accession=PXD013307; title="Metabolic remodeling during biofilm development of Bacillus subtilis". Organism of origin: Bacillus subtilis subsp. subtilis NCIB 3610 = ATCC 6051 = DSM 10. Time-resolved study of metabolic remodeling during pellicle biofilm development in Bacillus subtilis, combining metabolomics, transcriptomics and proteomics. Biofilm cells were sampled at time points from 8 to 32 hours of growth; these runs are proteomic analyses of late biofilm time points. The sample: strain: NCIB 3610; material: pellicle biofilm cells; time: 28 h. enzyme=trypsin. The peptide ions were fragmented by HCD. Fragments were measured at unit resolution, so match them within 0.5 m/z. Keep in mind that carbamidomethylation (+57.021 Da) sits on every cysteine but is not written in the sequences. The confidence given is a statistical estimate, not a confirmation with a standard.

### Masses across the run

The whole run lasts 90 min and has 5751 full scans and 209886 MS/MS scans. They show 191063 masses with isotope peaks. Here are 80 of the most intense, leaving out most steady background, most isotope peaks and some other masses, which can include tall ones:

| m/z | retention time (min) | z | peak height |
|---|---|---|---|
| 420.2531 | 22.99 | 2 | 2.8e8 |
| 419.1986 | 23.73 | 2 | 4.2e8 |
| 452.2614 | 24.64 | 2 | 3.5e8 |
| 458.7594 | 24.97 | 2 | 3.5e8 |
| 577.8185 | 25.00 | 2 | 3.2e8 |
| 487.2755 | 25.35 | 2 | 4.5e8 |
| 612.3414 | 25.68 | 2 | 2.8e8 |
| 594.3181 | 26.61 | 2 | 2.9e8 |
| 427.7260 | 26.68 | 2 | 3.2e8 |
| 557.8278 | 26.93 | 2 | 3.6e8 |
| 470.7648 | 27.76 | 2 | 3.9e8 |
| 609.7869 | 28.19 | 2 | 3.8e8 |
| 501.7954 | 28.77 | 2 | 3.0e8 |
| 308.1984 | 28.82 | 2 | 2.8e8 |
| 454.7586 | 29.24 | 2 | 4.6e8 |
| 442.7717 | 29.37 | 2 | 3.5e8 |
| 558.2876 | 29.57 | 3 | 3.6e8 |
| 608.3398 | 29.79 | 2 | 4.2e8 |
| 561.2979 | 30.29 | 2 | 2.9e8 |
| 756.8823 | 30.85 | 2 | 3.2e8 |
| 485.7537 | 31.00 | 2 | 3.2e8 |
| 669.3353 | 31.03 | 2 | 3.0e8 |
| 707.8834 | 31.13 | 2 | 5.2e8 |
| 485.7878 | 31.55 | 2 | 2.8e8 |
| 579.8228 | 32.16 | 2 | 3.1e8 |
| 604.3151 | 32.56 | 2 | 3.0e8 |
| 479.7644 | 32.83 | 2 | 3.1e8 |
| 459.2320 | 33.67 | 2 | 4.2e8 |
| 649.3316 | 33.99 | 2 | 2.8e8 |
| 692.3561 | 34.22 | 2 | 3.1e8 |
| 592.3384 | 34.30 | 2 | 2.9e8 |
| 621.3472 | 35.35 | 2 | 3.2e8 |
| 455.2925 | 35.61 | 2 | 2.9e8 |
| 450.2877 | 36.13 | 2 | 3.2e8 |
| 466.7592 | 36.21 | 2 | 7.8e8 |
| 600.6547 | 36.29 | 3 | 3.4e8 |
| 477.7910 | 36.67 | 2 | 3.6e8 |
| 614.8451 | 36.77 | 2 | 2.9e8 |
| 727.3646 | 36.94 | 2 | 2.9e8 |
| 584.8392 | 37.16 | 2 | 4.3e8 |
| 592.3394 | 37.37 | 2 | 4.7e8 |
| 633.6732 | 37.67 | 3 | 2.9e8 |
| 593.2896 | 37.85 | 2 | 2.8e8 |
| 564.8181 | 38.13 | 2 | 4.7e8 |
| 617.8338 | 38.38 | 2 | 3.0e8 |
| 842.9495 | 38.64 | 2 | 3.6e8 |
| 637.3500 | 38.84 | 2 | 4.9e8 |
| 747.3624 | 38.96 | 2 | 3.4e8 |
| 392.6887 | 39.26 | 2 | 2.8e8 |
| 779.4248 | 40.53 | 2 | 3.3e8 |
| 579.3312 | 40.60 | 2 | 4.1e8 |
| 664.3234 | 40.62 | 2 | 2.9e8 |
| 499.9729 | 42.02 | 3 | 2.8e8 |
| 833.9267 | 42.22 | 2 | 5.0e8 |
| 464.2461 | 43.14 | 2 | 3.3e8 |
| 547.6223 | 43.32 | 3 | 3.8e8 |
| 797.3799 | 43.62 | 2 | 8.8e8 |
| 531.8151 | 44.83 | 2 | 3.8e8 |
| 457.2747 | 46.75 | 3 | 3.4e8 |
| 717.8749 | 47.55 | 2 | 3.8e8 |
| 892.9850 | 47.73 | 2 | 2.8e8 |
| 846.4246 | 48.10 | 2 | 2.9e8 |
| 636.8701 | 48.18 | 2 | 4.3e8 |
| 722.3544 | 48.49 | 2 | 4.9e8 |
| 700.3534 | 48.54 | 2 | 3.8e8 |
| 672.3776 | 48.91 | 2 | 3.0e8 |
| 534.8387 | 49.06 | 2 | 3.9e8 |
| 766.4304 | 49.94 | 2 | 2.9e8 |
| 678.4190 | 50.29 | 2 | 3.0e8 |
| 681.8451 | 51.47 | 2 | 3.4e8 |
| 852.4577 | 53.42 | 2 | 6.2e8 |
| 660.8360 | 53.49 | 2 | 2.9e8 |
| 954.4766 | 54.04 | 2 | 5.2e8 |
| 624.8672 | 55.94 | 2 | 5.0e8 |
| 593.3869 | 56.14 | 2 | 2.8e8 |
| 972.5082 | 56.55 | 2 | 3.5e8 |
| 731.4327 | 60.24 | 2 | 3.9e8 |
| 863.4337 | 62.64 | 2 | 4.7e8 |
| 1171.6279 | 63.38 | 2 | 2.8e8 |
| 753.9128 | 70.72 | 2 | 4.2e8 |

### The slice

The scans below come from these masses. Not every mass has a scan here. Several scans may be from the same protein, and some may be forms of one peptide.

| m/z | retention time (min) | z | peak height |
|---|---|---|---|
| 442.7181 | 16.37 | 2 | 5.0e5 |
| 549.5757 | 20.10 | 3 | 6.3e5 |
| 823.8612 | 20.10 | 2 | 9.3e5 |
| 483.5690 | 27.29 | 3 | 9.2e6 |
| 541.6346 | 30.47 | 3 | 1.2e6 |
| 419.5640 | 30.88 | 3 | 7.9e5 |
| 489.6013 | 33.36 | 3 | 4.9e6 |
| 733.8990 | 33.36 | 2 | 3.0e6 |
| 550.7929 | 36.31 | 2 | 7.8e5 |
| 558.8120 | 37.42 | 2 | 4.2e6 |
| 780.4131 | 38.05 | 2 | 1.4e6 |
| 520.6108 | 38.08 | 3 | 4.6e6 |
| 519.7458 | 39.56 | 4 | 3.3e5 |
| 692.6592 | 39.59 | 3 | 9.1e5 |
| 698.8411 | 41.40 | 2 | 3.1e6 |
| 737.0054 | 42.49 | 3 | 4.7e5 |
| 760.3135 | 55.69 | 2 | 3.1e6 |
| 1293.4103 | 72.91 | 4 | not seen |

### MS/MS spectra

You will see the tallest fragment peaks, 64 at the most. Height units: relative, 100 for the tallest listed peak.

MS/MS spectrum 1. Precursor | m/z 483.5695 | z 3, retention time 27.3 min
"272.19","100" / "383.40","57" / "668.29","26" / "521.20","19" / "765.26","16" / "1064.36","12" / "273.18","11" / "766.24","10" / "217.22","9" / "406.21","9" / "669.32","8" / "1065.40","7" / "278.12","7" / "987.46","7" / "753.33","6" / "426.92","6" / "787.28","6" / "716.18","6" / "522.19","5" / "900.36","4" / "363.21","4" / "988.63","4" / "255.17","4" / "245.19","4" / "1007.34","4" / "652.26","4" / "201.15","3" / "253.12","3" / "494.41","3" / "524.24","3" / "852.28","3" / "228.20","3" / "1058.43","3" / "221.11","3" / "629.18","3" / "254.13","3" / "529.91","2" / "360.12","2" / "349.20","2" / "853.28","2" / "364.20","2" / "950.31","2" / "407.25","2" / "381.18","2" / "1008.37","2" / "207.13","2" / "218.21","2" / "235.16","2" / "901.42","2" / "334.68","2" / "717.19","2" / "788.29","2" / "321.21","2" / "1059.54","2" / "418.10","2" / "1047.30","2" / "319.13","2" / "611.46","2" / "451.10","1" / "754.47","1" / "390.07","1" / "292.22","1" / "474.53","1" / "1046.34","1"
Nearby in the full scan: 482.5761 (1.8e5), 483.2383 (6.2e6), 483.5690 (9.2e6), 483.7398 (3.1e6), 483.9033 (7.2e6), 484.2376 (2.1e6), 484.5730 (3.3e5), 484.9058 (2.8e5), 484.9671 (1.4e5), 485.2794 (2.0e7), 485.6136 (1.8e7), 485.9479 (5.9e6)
Suggested sequence: IGGYASFTQHDPR (0.99)
Source protein: Uncharacterized protein YwqG (ywqG, P96719)
Fragment assignments: b3+ 228.20 | y2-NH3+ 255.17 | y2+ 272.19 | y8++ 494.41 | y4+ 524.24 | y9++ 529.91 | y5+ 652.26 | y12++ 668.29 | y6+ 753.33 | y6+ isotope 754.47 | y7+ 900.36 | y7+ isotope 901.42 | y8+ 987.46 | y8+ isotope 988.63 | y9+ 1058.43 | y9+ isotope 1059.54

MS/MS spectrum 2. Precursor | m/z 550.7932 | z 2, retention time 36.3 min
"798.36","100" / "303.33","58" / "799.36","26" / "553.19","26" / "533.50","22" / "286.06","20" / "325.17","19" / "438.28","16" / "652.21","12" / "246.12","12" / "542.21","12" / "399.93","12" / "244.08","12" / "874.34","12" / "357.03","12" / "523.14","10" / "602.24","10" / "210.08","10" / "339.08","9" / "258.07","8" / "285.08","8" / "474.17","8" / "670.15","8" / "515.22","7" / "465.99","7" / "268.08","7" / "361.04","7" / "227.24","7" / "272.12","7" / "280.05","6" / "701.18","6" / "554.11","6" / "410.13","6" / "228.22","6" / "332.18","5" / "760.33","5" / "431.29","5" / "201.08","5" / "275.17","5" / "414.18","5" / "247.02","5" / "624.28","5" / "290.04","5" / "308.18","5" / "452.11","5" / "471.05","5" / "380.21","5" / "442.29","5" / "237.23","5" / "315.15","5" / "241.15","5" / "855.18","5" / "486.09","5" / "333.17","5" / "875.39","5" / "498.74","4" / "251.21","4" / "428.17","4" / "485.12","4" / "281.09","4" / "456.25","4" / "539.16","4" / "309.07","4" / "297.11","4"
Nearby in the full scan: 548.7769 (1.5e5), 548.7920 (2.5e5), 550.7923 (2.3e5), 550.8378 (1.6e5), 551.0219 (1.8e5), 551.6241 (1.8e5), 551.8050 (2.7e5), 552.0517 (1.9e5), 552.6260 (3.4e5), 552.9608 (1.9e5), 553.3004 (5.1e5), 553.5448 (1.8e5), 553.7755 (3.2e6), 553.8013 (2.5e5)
Suggested sequence: NGMPVQLDVK (0.99)
Source protein: scyllo-inositol 2-dehydrogenase (NAD(+)) (iolX, P40332)
Fragment assignments: y2+ 246.12 | b3-H2O+ 285.08 | b3-NH3+ 286.06 | y3+ 361.04 | b4+ or y7++ 399.93 | y4+ 474.17 | y5+ 602.24 | y7+ 798.36 | y7+ isotope 799.36

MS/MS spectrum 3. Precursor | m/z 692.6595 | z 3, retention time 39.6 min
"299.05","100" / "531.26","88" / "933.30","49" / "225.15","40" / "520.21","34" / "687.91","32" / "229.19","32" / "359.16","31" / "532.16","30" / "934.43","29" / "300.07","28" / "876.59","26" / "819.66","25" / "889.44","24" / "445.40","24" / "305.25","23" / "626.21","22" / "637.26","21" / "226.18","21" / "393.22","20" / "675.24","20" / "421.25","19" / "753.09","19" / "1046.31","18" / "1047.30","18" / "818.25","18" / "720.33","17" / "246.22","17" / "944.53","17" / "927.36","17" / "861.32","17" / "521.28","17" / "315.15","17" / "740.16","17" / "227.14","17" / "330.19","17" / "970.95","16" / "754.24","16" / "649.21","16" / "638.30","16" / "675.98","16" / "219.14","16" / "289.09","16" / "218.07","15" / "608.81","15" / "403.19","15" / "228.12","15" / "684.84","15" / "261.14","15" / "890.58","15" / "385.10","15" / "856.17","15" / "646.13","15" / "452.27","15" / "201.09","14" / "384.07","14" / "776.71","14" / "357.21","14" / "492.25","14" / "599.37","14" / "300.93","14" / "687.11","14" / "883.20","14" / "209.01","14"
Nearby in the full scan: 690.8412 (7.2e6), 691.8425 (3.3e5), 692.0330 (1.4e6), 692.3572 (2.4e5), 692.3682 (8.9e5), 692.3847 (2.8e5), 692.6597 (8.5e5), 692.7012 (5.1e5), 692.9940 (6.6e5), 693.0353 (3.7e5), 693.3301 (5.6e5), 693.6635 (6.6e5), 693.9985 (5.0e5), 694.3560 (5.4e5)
Suggested sequence: HSGGIFIDCSIHDYDIAR (0.90)
Source protein: scyllo-inositol 2-dehydrogenase (NAD(+)) (iolX, P40332)
Fragment assignments: b2+ 225.15 | y2+ 246.22 | y3+ 359.16 | y7++ 445.40 | b5+ 452.27 | b6+ 599.37 | y5+ 637.26 | b13++ 720.33 | y7+ 889.44 | y7+ isotope 890.58

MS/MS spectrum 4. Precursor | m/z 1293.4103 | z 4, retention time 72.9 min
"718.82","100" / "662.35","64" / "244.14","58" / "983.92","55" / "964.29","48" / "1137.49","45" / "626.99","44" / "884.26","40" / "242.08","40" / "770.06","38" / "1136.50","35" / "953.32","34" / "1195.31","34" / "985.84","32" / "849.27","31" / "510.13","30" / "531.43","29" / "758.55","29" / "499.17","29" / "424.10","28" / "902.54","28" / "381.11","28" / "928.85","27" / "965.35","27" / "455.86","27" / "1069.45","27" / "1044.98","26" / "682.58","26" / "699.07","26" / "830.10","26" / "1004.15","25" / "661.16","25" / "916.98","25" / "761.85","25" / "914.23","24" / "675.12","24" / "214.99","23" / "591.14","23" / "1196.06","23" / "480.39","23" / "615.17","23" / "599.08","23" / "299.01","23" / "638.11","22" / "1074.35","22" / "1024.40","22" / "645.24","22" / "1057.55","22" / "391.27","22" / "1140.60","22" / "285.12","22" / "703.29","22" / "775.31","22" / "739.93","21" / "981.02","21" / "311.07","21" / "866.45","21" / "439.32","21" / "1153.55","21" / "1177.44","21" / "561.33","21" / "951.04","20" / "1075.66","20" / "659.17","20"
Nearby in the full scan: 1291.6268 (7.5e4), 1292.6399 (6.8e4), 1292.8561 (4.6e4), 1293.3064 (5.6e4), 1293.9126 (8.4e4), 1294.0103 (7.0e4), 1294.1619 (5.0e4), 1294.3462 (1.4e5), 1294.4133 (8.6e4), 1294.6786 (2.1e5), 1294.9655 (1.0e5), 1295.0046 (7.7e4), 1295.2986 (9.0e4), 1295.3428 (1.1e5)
Suggested sequence: not identified

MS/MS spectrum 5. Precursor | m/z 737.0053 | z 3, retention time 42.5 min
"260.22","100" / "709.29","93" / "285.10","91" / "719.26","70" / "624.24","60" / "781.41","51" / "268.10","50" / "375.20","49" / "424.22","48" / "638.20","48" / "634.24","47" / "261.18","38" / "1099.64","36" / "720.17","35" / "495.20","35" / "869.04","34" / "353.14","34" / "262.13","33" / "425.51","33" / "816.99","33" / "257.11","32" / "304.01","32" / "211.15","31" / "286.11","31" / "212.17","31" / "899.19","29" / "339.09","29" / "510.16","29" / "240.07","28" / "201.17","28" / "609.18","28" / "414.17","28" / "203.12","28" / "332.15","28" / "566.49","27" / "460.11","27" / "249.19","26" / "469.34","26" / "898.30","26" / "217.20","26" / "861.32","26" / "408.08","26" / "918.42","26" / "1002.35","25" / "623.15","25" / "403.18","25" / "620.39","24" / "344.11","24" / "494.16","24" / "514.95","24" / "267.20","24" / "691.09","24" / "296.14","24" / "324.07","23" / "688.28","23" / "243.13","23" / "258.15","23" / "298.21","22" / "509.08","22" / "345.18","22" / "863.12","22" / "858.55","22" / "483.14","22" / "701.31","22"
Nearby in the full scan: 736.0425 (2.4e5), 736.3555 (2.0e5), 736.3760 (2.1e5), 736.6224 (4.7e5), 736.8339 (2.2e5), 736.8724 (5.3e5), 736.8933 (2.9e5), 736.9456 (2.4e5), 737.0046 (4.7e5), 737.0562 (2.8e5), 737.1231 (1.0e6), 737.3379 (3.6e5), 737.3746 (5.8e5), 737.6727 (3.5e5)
Suggested sequence: FHEAYCLELQHFAECVR (0.99)
Source protein: scyllo-inositol 2-dehydrogenase (NAD(+)) (iolX, P40332)
Fragment assignments: b4++ 243.13 | a2+ 257.11 | b2+ 285.10 | b3+ 414.17 | y5+ 634.24 | y16+++ 688.28 | y11++ 701.31 | y6+ or y12++ 781.41 | y13++ 863.12 | y14++ 898.30 | y7+ 918.42

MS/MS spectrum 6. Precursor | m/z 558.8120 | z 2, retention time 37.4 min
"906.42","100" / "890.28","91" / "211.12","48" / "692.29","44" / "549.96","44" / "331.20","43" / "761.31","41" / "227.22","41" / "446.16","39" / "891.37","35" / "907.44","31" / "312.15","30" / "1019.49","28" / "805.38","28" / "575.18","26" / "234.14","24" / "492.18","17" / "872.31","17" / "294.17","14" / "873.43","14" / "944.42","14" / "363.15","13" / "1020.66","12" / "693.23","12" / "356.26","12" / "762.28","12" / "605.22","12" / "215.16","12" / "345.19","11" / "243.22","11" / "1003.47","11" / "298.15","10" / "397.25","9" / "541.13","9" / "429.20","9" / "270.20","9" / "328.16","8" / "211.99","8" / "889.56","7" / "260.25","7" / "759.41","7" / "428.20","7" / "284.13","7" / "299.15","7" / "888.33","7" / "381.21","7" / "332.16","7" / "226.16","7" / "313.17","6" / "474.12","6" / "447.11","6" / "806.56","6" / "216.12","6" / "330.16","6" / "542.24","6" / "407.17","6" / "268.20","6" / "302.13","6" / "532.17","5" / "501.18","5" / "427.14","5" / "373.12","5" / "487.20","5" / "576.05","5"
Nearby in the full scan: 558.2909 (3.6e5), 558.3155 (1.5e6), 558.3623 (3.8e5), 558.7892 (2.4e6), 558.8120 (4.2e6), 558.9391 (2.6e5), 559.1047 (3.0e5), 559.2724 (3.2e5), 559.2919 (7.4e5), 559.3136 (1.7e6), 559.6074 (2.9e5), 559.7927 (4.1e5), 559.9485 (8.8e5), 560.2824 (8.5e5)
Suggested sequence: PLTLSLEESK (0.99)
Source protein: scyllo-inositol 2-dehydrogenase (NAD(+)) (iolX, P40332)
Fragment assignments: b2+ 211.12 | y2+ 234.14 | a3+ 284.13 | b3-H2O+ 294.17 | b3+ 312.15 | y3-H2O+ 345.19 | y3+ 363.15 | a4+ 397.25 | b4-H2O+ 407.17 | y4-H2O+ 474.12 | y4+ 492.18 | parent-H2O++ 549.96 | y5+ 605.22 | y6+ 692.29 | y6+ isotope 693.23 | y7+ 805.38 | y7+ isotope 806.56 | y8-H2O+ 888.33 | y8+ 906.42 | y8+ isotope 907.44 | y9+ 1019.49 | y9+ isotope 1020.66

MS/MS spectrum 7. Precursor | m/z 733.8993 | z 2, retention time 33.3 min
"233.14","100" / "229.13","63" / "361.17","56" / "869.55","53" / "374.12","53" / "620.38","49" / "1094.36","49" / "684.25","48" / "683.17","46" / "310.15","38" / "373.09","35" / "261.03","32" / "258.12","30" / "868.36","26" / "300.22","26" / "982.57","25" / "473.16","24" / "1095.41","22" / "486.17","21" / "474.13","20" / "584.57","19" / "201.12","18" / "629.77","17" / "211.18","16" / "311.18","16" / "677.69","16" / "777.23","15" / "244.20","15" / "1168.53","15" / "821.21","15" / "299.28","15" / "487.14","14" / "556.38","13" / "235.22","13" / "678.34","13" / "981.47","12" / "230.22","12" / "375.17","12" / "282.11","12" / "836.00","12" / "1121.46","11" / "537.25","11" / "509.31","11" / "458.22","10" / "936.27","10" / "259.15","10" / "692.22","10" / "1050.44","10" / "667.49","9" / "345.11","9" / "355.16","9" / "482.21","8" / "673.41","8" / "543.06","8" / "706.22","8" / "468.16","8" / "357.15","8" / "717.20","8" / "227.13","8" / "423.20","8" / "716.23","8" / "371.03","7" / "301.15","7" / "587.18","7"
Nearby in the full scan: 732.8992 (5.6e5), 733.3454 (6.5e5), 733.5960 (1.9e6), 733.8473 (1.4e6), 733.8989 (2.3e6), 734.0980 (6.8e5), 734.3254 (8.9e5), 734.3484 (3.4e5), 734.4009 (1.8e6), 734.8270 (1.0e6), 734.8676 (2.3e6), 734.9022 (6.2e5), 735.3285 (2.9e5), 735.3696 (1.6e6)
Suggested sequence: IDAGEIGKPIYYK (0.99)
Source protein: scyllo-inositol 2-dehydrogenase (NAD(+)) (iolX, P40332)
Fragment assignments: a2+ 201.12 | b2-H2O+ 211.18 | b2+ 229.13 | b3-H2O+ 282.11 | b3+ 300.22 | y2+ 310.15 | b4+ 357.15 | a5+ 458.22 | b5-H2O+ 468.16 | y3+ 473.16 | b5+ 486.17 | y10++ 584.57 | y5+ 683.17 | y7+ 868.36 | y8+ 981.47

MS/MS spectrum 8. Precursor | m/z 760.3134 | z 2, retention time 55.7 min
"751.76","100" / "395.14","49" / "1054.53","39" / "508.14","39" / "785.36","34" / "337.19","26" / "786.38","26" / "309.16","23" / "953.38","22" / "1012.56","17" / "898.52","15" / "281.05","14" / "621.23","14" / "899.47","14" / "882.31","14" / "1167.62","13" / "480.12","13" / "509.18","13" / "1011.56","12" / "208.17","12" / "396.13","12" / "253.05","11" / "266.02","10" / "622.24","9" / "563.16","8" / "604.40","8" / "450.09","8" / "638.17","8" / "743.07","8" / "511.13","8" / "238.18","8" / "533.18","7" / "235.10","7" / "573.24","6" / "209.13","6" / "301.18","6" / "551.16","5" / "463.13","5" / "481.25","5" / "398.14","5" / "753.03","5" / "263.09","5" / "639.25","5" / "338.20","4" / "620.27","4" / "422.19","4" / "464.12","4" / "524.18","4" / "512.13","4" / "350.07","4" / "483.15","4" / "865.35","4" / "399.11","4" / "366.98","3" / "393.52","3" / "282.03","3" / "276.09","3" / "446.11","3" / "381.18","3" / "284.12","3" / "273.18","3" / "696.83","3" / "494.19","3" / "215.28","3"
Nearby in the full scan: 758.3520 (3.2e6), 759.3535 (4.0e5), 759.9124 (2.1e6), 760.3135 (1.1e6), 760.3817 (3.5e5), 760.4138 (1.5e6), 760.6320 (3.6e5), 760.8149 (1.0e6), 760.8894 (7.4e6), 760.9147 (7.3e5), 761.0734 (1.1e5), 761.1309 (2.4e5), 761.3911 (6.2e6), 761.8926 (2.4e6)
Suggested sequence: DFSNVLYNWDCS (0.99)
Source protein: Uncharacterized protein YwqG (ywqG, P96719)
Fragment assignments: a2+ 235.10 | b2+ 263.09 | y2+ 266.02 | b3+ 350.07 | y3+ 381.18 | b4-H2O+ 446.11 | b5+ 563.16 | b8+ 953.38

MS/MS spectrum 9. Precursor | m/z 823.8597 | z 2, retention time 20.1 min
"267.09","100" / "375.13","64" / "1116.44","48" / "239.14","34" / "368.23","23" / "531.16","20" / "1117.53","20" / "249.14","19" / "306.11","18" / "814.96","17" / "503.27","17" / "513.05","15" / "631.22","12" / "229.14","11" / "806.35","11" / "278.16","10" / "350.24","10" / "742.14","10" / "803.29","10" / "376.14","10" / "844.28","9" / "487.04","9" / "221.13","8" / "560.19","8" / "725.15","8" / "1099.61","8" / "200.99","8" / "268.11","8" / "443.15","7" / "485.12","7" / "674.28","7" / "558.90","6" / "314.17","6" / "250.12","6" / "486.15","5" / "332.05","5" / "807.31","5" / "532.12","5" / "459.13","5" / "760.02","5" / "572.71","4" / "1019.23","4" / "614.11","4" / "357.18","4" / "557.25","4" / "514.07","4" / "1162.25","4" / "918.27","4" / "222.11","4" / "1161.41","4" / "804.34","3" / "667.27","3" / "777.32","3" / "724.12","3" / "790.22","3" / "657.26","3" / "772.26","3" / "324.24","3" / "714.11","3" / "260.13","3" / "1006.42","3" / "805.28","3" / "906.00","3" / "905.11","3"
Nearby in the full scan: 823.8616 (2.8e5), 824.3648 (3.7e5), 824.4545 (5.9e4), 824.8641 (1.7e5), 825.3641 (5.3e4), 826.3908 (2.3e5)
Suggested sequence: HETYPTDENGQPMK (0.99)
Source protein: Uncharacterized protein YwqG (ywqG, P96719)
Fragment assignments: a2+ 239.14 | b2-H2O+ 249.14 | y2-H2O+ 260.13 | b2+ 267.09 | y2+ 278.16 | b3-H2O+ 350.24 | y3-H2O+ 357.18 | b3+ 368.23 | y3+ 375.13 | y3+ isotope 376.14 | y4-H2O+ 485.12 | y4+ 503.27 | b4-H2O+ 513.05 | b4-H2O+ isotope 514.07 | b4+ 531.16 | b4+ isotope 532.12 | y5+ 560.19 | y11-H2O++ 631.22 | y6-NH3+ 657.26 | y6+ 674.28 | y7+ 803.29 | y7+ isotope 804.34 | parent-H2O++ 814.96 | b7+ 844.28 | y8+ 918.27 | y10+ 1116.44 | y10+ isotope 1117.53

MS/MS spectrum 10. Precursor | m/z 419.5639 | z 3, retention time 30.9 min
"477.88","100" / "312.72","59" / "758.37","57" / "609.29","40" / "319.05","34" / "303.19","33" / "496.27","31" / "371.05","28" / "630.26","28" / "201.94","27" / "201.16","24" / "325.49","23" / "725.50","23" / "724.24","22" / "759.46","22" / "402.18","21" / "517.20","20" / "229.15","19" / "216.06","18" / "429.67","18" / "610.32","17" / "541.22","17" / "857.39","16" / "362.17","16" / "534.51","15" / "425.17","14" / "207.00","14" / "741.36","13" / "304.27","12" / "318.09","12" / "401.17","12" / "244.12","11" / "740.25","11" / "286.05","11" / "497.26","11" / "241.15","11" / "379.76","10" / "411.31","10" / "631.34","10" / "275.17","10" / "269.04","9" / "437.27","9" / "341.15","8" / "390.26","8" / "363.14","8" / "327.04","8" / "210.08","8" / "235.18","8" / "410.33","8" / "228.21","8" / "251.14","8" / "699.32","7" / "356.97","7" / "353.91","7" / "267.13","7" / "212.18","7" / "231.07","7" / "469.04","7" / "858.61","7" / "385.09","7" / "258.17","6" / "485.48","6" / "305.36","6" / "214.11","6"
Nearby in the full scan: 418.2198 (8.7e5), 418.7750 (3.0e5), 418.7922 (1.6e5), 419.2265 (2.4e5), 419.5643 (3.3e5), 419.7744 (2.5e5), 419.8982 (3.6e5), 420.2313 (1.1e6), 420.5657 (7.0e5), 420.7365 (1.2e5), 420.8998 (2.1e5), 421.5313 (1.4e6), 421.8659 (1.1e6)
Relative to scan 2, this peptide measures about 156.10 Da heavier. Shifted by that mass: scan 2's y2+ to 402.18 (y3+ here), y3+ to 517.20 (y4+ here), y4+ to 630.26 (y5+ here), y5+ to 758.37 (y6+ here).
Suggested sequence: NGMPVQLDVKR (0.99)
Source protein: scyllo-inositol 2-dehydrogenase (NAD(+)) (iolX, P40332)
Fragment assignments: b5-H2O++ 241.15 | b3-NH3+ or y2-NH3+ 286.05 | y2+ 303.19 | y8+++ 319.05 | y6++ 379.76 | y3-NH3+ 385.09 | y3+ 402.18 | y7++ 429.67 | y8++ or b9++ 477.88 | y4+ 517.20 | y5+ 630.26 | y5+ isotope 631.34 | b7+ 740.25 | y6-NH3+ 741.36 | y6+ 758.37 | y6+ isotope 759.46 | y7+ 857.39

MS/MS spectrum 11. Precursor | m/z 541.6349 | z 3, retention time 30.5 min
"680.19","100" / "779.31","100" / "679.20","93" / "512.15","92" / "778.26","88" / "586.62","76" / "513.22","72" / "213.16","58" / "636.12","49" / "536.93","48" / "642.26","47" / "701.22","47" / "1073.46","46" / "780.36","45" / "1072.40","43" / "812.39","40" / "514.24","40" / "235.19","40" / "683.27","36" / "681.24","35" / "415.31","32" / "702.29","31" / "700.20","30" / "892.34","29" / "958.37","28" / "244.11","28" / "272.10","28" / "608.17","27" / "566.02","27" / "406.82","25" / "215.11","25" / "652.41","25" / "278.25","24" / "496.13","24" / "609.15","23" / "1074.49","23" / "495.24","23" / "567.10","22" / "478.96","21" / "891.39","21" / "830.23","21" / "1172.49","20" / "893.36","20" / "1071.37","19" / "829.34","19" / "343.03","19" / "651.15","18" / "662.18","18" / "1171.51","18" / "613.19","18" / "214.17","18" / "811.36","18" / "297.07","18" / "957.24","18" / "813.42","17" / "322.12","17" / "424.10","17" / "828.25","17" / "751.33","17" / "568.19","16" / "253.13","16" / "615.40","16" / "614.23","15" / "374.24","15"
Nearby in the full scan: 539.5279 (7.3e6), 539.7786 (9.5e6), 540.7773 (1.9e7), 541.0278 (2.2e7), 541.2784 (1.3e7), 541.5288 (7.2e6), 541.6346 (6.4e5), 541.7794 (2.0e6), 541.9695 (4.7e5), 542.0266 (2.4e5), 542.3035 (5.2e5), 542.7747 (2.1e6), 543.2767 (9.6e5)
Suggested sequence: RIDAGEIGKPIYYK (0.90)
Source protein: scyllo-inositol 2-dehydrogenase (NAD(+)) (iolX, P40332)
Fragment assignments: b2-NH3+ 253.13 | b8++ 406.82 | b5-H2O+ 495.24 | b6+ 642.26 | y5+ 683.27 | y6+ 811.36 | b8+ 812.39 | b8+ isotope 813.42

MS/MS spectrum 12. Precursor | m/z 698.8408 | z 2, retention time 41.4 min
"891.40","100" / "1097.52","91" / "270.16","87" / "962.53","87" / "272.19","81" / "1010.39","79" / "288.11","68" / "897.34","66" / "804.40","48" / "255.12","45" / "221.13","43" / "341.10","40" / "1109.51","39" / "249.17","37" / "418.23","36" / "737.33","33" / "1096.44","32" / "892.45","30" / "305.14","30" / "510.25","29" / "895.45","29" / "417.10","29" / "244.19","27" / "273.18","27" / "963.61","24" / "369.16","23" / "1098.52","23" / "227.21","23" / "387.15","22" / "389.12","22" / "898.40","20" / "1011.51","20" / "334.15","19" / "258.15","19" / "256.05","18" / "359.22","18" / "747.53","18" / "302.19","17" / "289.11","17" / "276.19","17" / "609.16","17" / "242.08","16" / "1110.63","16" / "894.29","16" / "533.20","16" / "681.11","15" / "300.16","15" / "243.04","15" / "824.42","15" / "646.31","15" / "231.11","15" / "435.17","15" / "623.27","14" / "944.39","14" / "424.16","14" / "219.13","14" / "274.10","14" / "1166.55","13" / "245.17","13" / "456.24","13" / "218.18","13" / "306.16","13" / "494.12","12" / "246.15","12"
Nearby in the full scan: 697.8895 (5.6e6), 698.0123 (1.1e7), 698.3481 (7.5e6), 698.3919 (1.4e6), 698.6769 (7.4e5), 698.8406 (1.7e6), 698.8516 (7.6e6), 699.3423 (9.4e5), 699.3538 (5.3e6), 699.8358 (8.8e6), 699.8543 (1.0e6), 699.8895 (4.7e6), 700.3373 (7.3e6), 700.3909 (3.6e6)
Suggested sequence: ETGVICQVGFMR (0.99)
Source protein: scyllo-inositol 2-dehydrogenase (NAD(+)) (iolX, P40332)
Fragment assignments: b2+ 231.11 | b3-H2O+ 270.16 | b3+ 288.11 | y2+ 306.16 | a4+ 359.22 | b4-H2O+ 369.16 | b4+ 387.15 | y3-H2O+ 435.17 | y4+ 510.25 | y5+ 609.16 | y6+ 737.33 | y7+ 897.34 | y7+ isotope 898.40 | b9+ 944.39 | y8+ 1010.39 | y8+ isotope 1011.51 | y9+ 1109.51 | y9+ isotope 1110.63 | y10+ 1166.55

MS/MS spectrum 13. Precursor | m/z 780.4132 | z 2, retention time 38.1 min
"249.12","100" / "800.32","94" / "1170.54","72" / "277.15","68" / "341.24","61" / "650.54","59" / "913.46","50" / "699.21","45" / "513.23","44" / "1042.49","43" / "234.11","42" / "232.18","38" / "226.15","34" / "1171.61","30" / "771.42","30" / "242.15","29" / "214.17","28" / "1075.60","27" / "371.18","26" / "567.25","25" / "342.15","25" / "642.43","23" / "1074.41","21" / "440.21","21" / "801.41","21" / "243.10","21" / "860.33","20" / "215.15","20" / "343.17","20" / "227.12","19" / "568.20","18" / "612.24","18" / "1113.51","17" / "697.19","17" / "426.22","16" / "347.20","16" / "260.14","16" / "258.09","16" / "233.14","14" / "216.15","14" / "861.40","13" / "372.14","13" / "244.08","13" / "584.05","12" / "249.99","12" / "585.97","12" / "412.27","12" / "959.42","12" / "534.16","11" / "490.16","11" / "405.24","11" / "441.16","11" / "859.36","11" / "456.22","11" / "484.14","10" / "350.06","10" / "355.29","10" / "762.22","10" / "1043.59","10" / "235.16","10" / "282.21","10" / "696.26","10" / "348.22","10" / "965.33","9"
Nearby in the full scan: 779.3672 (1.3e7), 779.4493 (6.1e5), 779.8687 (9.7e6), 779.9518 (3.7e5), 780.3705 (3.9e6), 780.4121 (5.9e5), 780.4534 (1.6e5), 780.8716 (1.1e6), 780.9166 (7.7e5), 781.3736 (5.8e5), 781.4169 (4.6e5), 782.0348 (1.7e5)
Suggested sequence: YLLGAEITSVSGHGR (0.99)
Source protein: scyllo-inositol 2-dehydrogenase (NAD(+)) (iolX, P40332)
Fragment assignments: y2-H2O+ 214.17 | y2+ 232.18 | a2+ 249.12 | b2+ 277.15 | y4+ 426.22 | y5+ 513.23 | y12++ 585.97 | y6+ 612.24 | y13++ 642.43 | y7+ 699.21 | parent-H2O++ 771.42 | y8+ 800.32 | y8+ isotope 801.41 | y9+ 913.46 | y10+ 1042.49 | y10+ isotope 1043.59 | y11+ 1113.51 | y12+ 1170.54 | y12+ isotope 1171.61

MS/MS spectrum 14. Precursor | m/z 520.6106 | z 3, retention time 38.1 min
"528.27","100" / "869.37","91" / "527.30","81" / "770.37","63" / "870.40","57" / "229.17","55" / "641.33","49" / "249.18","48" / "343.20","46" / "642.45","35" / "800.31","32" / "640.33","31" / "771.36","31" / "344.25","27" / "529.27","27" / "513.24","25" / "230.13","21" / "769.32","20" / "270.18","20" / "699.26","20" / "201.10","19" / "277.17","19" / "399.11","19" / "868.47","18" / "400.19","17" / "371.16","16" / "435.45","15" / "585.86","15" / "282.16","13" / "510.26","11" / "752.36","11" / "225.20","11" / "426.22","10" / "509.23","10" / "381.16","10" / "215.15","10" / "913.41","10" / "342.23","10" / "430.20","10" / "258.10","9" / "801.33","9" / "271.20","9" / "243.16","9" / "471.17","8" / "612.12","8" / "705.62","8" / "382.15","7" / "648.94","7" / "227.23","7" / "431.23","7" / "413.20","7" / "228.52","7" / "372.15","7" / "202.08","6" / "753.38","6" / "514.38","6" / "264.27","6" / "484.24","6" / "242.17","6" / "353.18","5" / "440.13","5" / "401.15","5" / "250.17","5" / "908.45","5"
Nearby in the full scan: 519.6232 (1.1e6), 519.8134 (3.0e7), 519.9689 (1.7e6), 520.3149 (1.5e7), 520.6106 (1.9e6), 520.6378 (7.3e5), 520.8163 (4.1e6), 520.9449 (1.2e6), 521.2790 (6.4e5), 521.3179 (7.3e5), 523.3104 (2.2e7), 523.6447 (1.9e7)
The same neutral mass as scan 13, in a different charge state and at about the same time. The peaks in common include that scan's b2+, y4+, y5+, y6+, y7+, y8+, y9+ and y12++.
Suggested sequence: YLLGAEITSVSGHGR (0.90)
Source protein: scyllo-inositol 2-dehydrogenase (NAD(+)) (iolX, P40332)
Fragment assignments: a2+ 249.18 | b2+ 277.17 | b7++ 381.16 | y4+ 426.22 | y5+ 513.24 | y5+ isotope 514.38 | y12++ 585.86 | y6+ 612.12 | y7+ 699.26 | y8+ 800.31 | y8+ isotope 801.33 | y9+ 913.41

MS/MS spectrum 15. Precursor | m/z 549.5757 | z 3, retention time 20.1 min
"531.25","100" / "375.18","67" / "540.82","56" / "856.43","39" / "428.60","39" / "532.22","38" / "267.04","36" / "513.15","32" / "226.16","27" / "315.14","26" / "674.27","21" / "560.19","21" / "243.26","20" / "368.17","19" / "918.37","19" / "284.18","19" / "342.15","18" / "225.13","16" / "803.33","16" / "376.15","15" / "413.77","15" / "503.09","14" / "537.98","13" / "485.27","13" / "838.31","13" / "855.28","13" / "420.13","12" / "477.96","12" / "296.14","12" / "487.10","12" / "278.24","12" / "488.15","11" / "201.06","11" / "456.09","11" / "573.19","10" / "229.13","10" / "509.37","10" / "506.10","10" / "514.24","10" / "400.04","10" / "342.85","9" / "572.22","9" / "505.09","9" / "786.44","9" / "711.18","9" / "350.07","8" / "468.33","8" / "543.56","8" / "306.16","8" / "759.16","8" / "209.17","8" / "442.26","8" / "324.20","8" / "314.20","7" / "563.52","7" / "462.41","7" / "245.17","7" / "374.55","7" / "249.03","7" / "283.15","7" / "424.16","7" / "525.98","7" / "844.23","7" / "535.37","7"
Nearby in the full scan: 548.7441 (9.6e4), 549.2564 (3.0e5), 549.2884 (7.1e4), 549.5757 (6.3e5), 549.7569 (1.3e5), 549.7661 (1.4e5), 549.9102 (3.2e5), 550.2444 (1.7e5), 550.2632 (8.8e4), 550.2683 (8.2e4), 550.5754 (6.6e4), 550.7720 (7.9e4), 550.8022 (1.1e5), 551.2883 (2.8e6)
The same neutral mass as scan 9, in a different charge state and at about the same time. The peaks in common include that scan's b4+, b7+, y2+, y3+, y5+, y6+, y7+ and y8+.
Suggested sequence: HETYPTDENGQPMK (0.99)
Source protein: Uncharacterized protein YwqG (ywqG, P96719)
Fragment assignments: b2-H2O+ 249.03 | b2+ 267.04 | y2+ 278.24 | b3-H2O+ 350.07 | b3+ 368.17 | y3+ 375.18 | y3+ isotope 376.15 | b7-H2O++ 413.77 | b8++ 487.10 | y4+ or a4+ 503.09 | b4-H2O+ 513.15 | b4-H2O+ isotope 514.24 | b4+ 531.25 | b4+ isotope 532.22 | b9-H2O++ 535.37 | y5+ 560.19 | b10++ 573.19 | y6+ 674.27 | y7+ 803.33 | b7+ 844.23 | y8+ 918.37

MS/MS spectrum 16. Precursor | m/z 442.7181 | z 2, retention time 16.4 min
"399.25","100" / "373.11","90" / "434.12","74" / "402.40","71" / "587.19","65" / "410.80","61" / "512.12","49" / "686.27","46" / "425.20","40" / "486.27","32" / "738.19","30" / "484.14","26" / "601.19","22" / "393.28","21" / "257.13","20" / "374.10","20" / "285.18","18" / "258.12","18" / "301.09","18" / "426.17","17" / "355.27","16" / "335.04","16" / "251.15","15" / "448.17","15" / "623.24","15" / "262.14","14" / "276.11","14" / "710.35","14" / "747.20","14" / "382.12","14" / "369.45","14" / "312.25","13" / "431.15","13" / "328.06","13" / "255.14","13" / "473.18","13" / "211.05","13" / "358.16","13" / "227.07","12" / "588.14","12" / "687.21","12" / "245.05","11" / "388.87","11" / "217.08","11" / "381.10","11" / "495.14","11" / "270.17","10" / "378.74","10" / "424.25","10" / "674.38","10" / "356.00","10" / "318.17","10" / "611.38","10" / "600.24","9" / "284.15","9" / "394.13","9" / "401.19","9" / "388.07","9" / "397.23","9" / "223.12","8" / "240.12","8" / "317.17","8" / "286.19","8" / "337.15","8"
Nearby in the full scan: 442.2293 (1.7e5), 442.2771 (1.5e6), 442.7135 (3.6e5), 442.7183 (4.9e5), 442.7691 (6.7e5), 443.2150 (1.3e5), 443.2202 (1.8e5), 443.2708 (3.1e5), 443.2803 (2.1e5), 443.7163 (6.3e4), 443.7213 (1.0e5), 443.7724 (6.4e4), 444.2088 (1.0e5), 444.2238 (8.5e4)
Suggested sequence: M[Oxidation]NHLPEK (0.99)
Source protein: Uncharacterized protein YwqG (ywqG, P96719)
Fragment assignments: b2-NH3+ 245.05 | b2+ 262.14 | y2+ 276.11 | y5++ 312.25 | y3+ 373.11 | y3+ isotope 374.10 | b3-H2O+ 381.10 | b3-NH3+ 382.12 | b3+ 399.25 | y4+ 486.27 | b4-NH3+ 495.14 | b4+ 512.12 | y5+ 623.24 | b6+ 738.19

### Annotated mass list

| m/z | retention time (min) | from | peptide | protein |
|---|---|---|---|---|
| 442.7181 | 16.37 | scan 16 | M[Oxidation]NHLPEK | ywqG |
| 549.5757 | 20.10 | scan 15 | HETYPTDENGQPMK | ywqG |
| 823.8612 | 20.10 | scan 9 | HETYPTDENGQPMK | ywqG |
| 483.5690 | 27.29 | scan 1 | IGGYASFTQHDPR | ywqG |
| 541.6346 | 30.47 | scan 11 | RIDAGEIGKPIYYK | iolX |
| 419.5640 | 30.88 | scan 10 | NGMPVQLDVKR | iolX |
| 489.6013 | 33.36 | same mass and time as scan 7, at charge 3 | IDAGEIGKPIYYK | iolX |
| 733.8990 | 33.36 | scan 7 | IDAGEIGKPIYYK | iolX |
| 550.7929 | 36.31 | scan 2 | NGMPVQLDVK | iolX |
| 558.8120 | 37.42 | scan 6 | PLTLSLEESK | iolX |
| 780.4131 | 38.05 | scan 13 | YLLGAEITSVSGHGR | iolX |
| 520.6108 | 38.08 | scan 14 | YLLGAEITSVSGHGR | iolX |
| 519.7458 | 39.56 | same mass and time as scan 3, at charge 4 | HSGGIFIDCSIHDYDIAR | iolX |
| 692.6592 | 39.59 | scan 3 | HSGGIFIDCSIHDYDIAR | iolX |
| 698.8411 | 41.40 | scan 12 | ETGVICQVGFMR | iolX |
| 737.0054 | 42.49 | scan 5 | FHEAYCLELQHFAECVR | iolX |
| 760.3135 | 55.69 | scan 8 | DFSNVLYNWDCS | ywqG |
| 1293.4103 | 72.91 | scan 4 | unlabelled | - |

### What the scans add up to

- Scans 1, 8, 9, 15 and 16: 4 peptides of Uncharacterized protein YwqG (ywqG, P96719). These scans cover residues 1-7, 48-61, 195-207 and 250-261 of its 261 residues.
- Scans 2, 3, 5, 6, 7, 10, 11, 12, 13 and 14: 9 peptides of scyllo-inositol 2-dehydrogenase (NAD(+)) (iolX, P40332). These scans cover residues 99-108, 116-127, 139-152, 168-200, 283-299 and 327-337 of its 342 residues.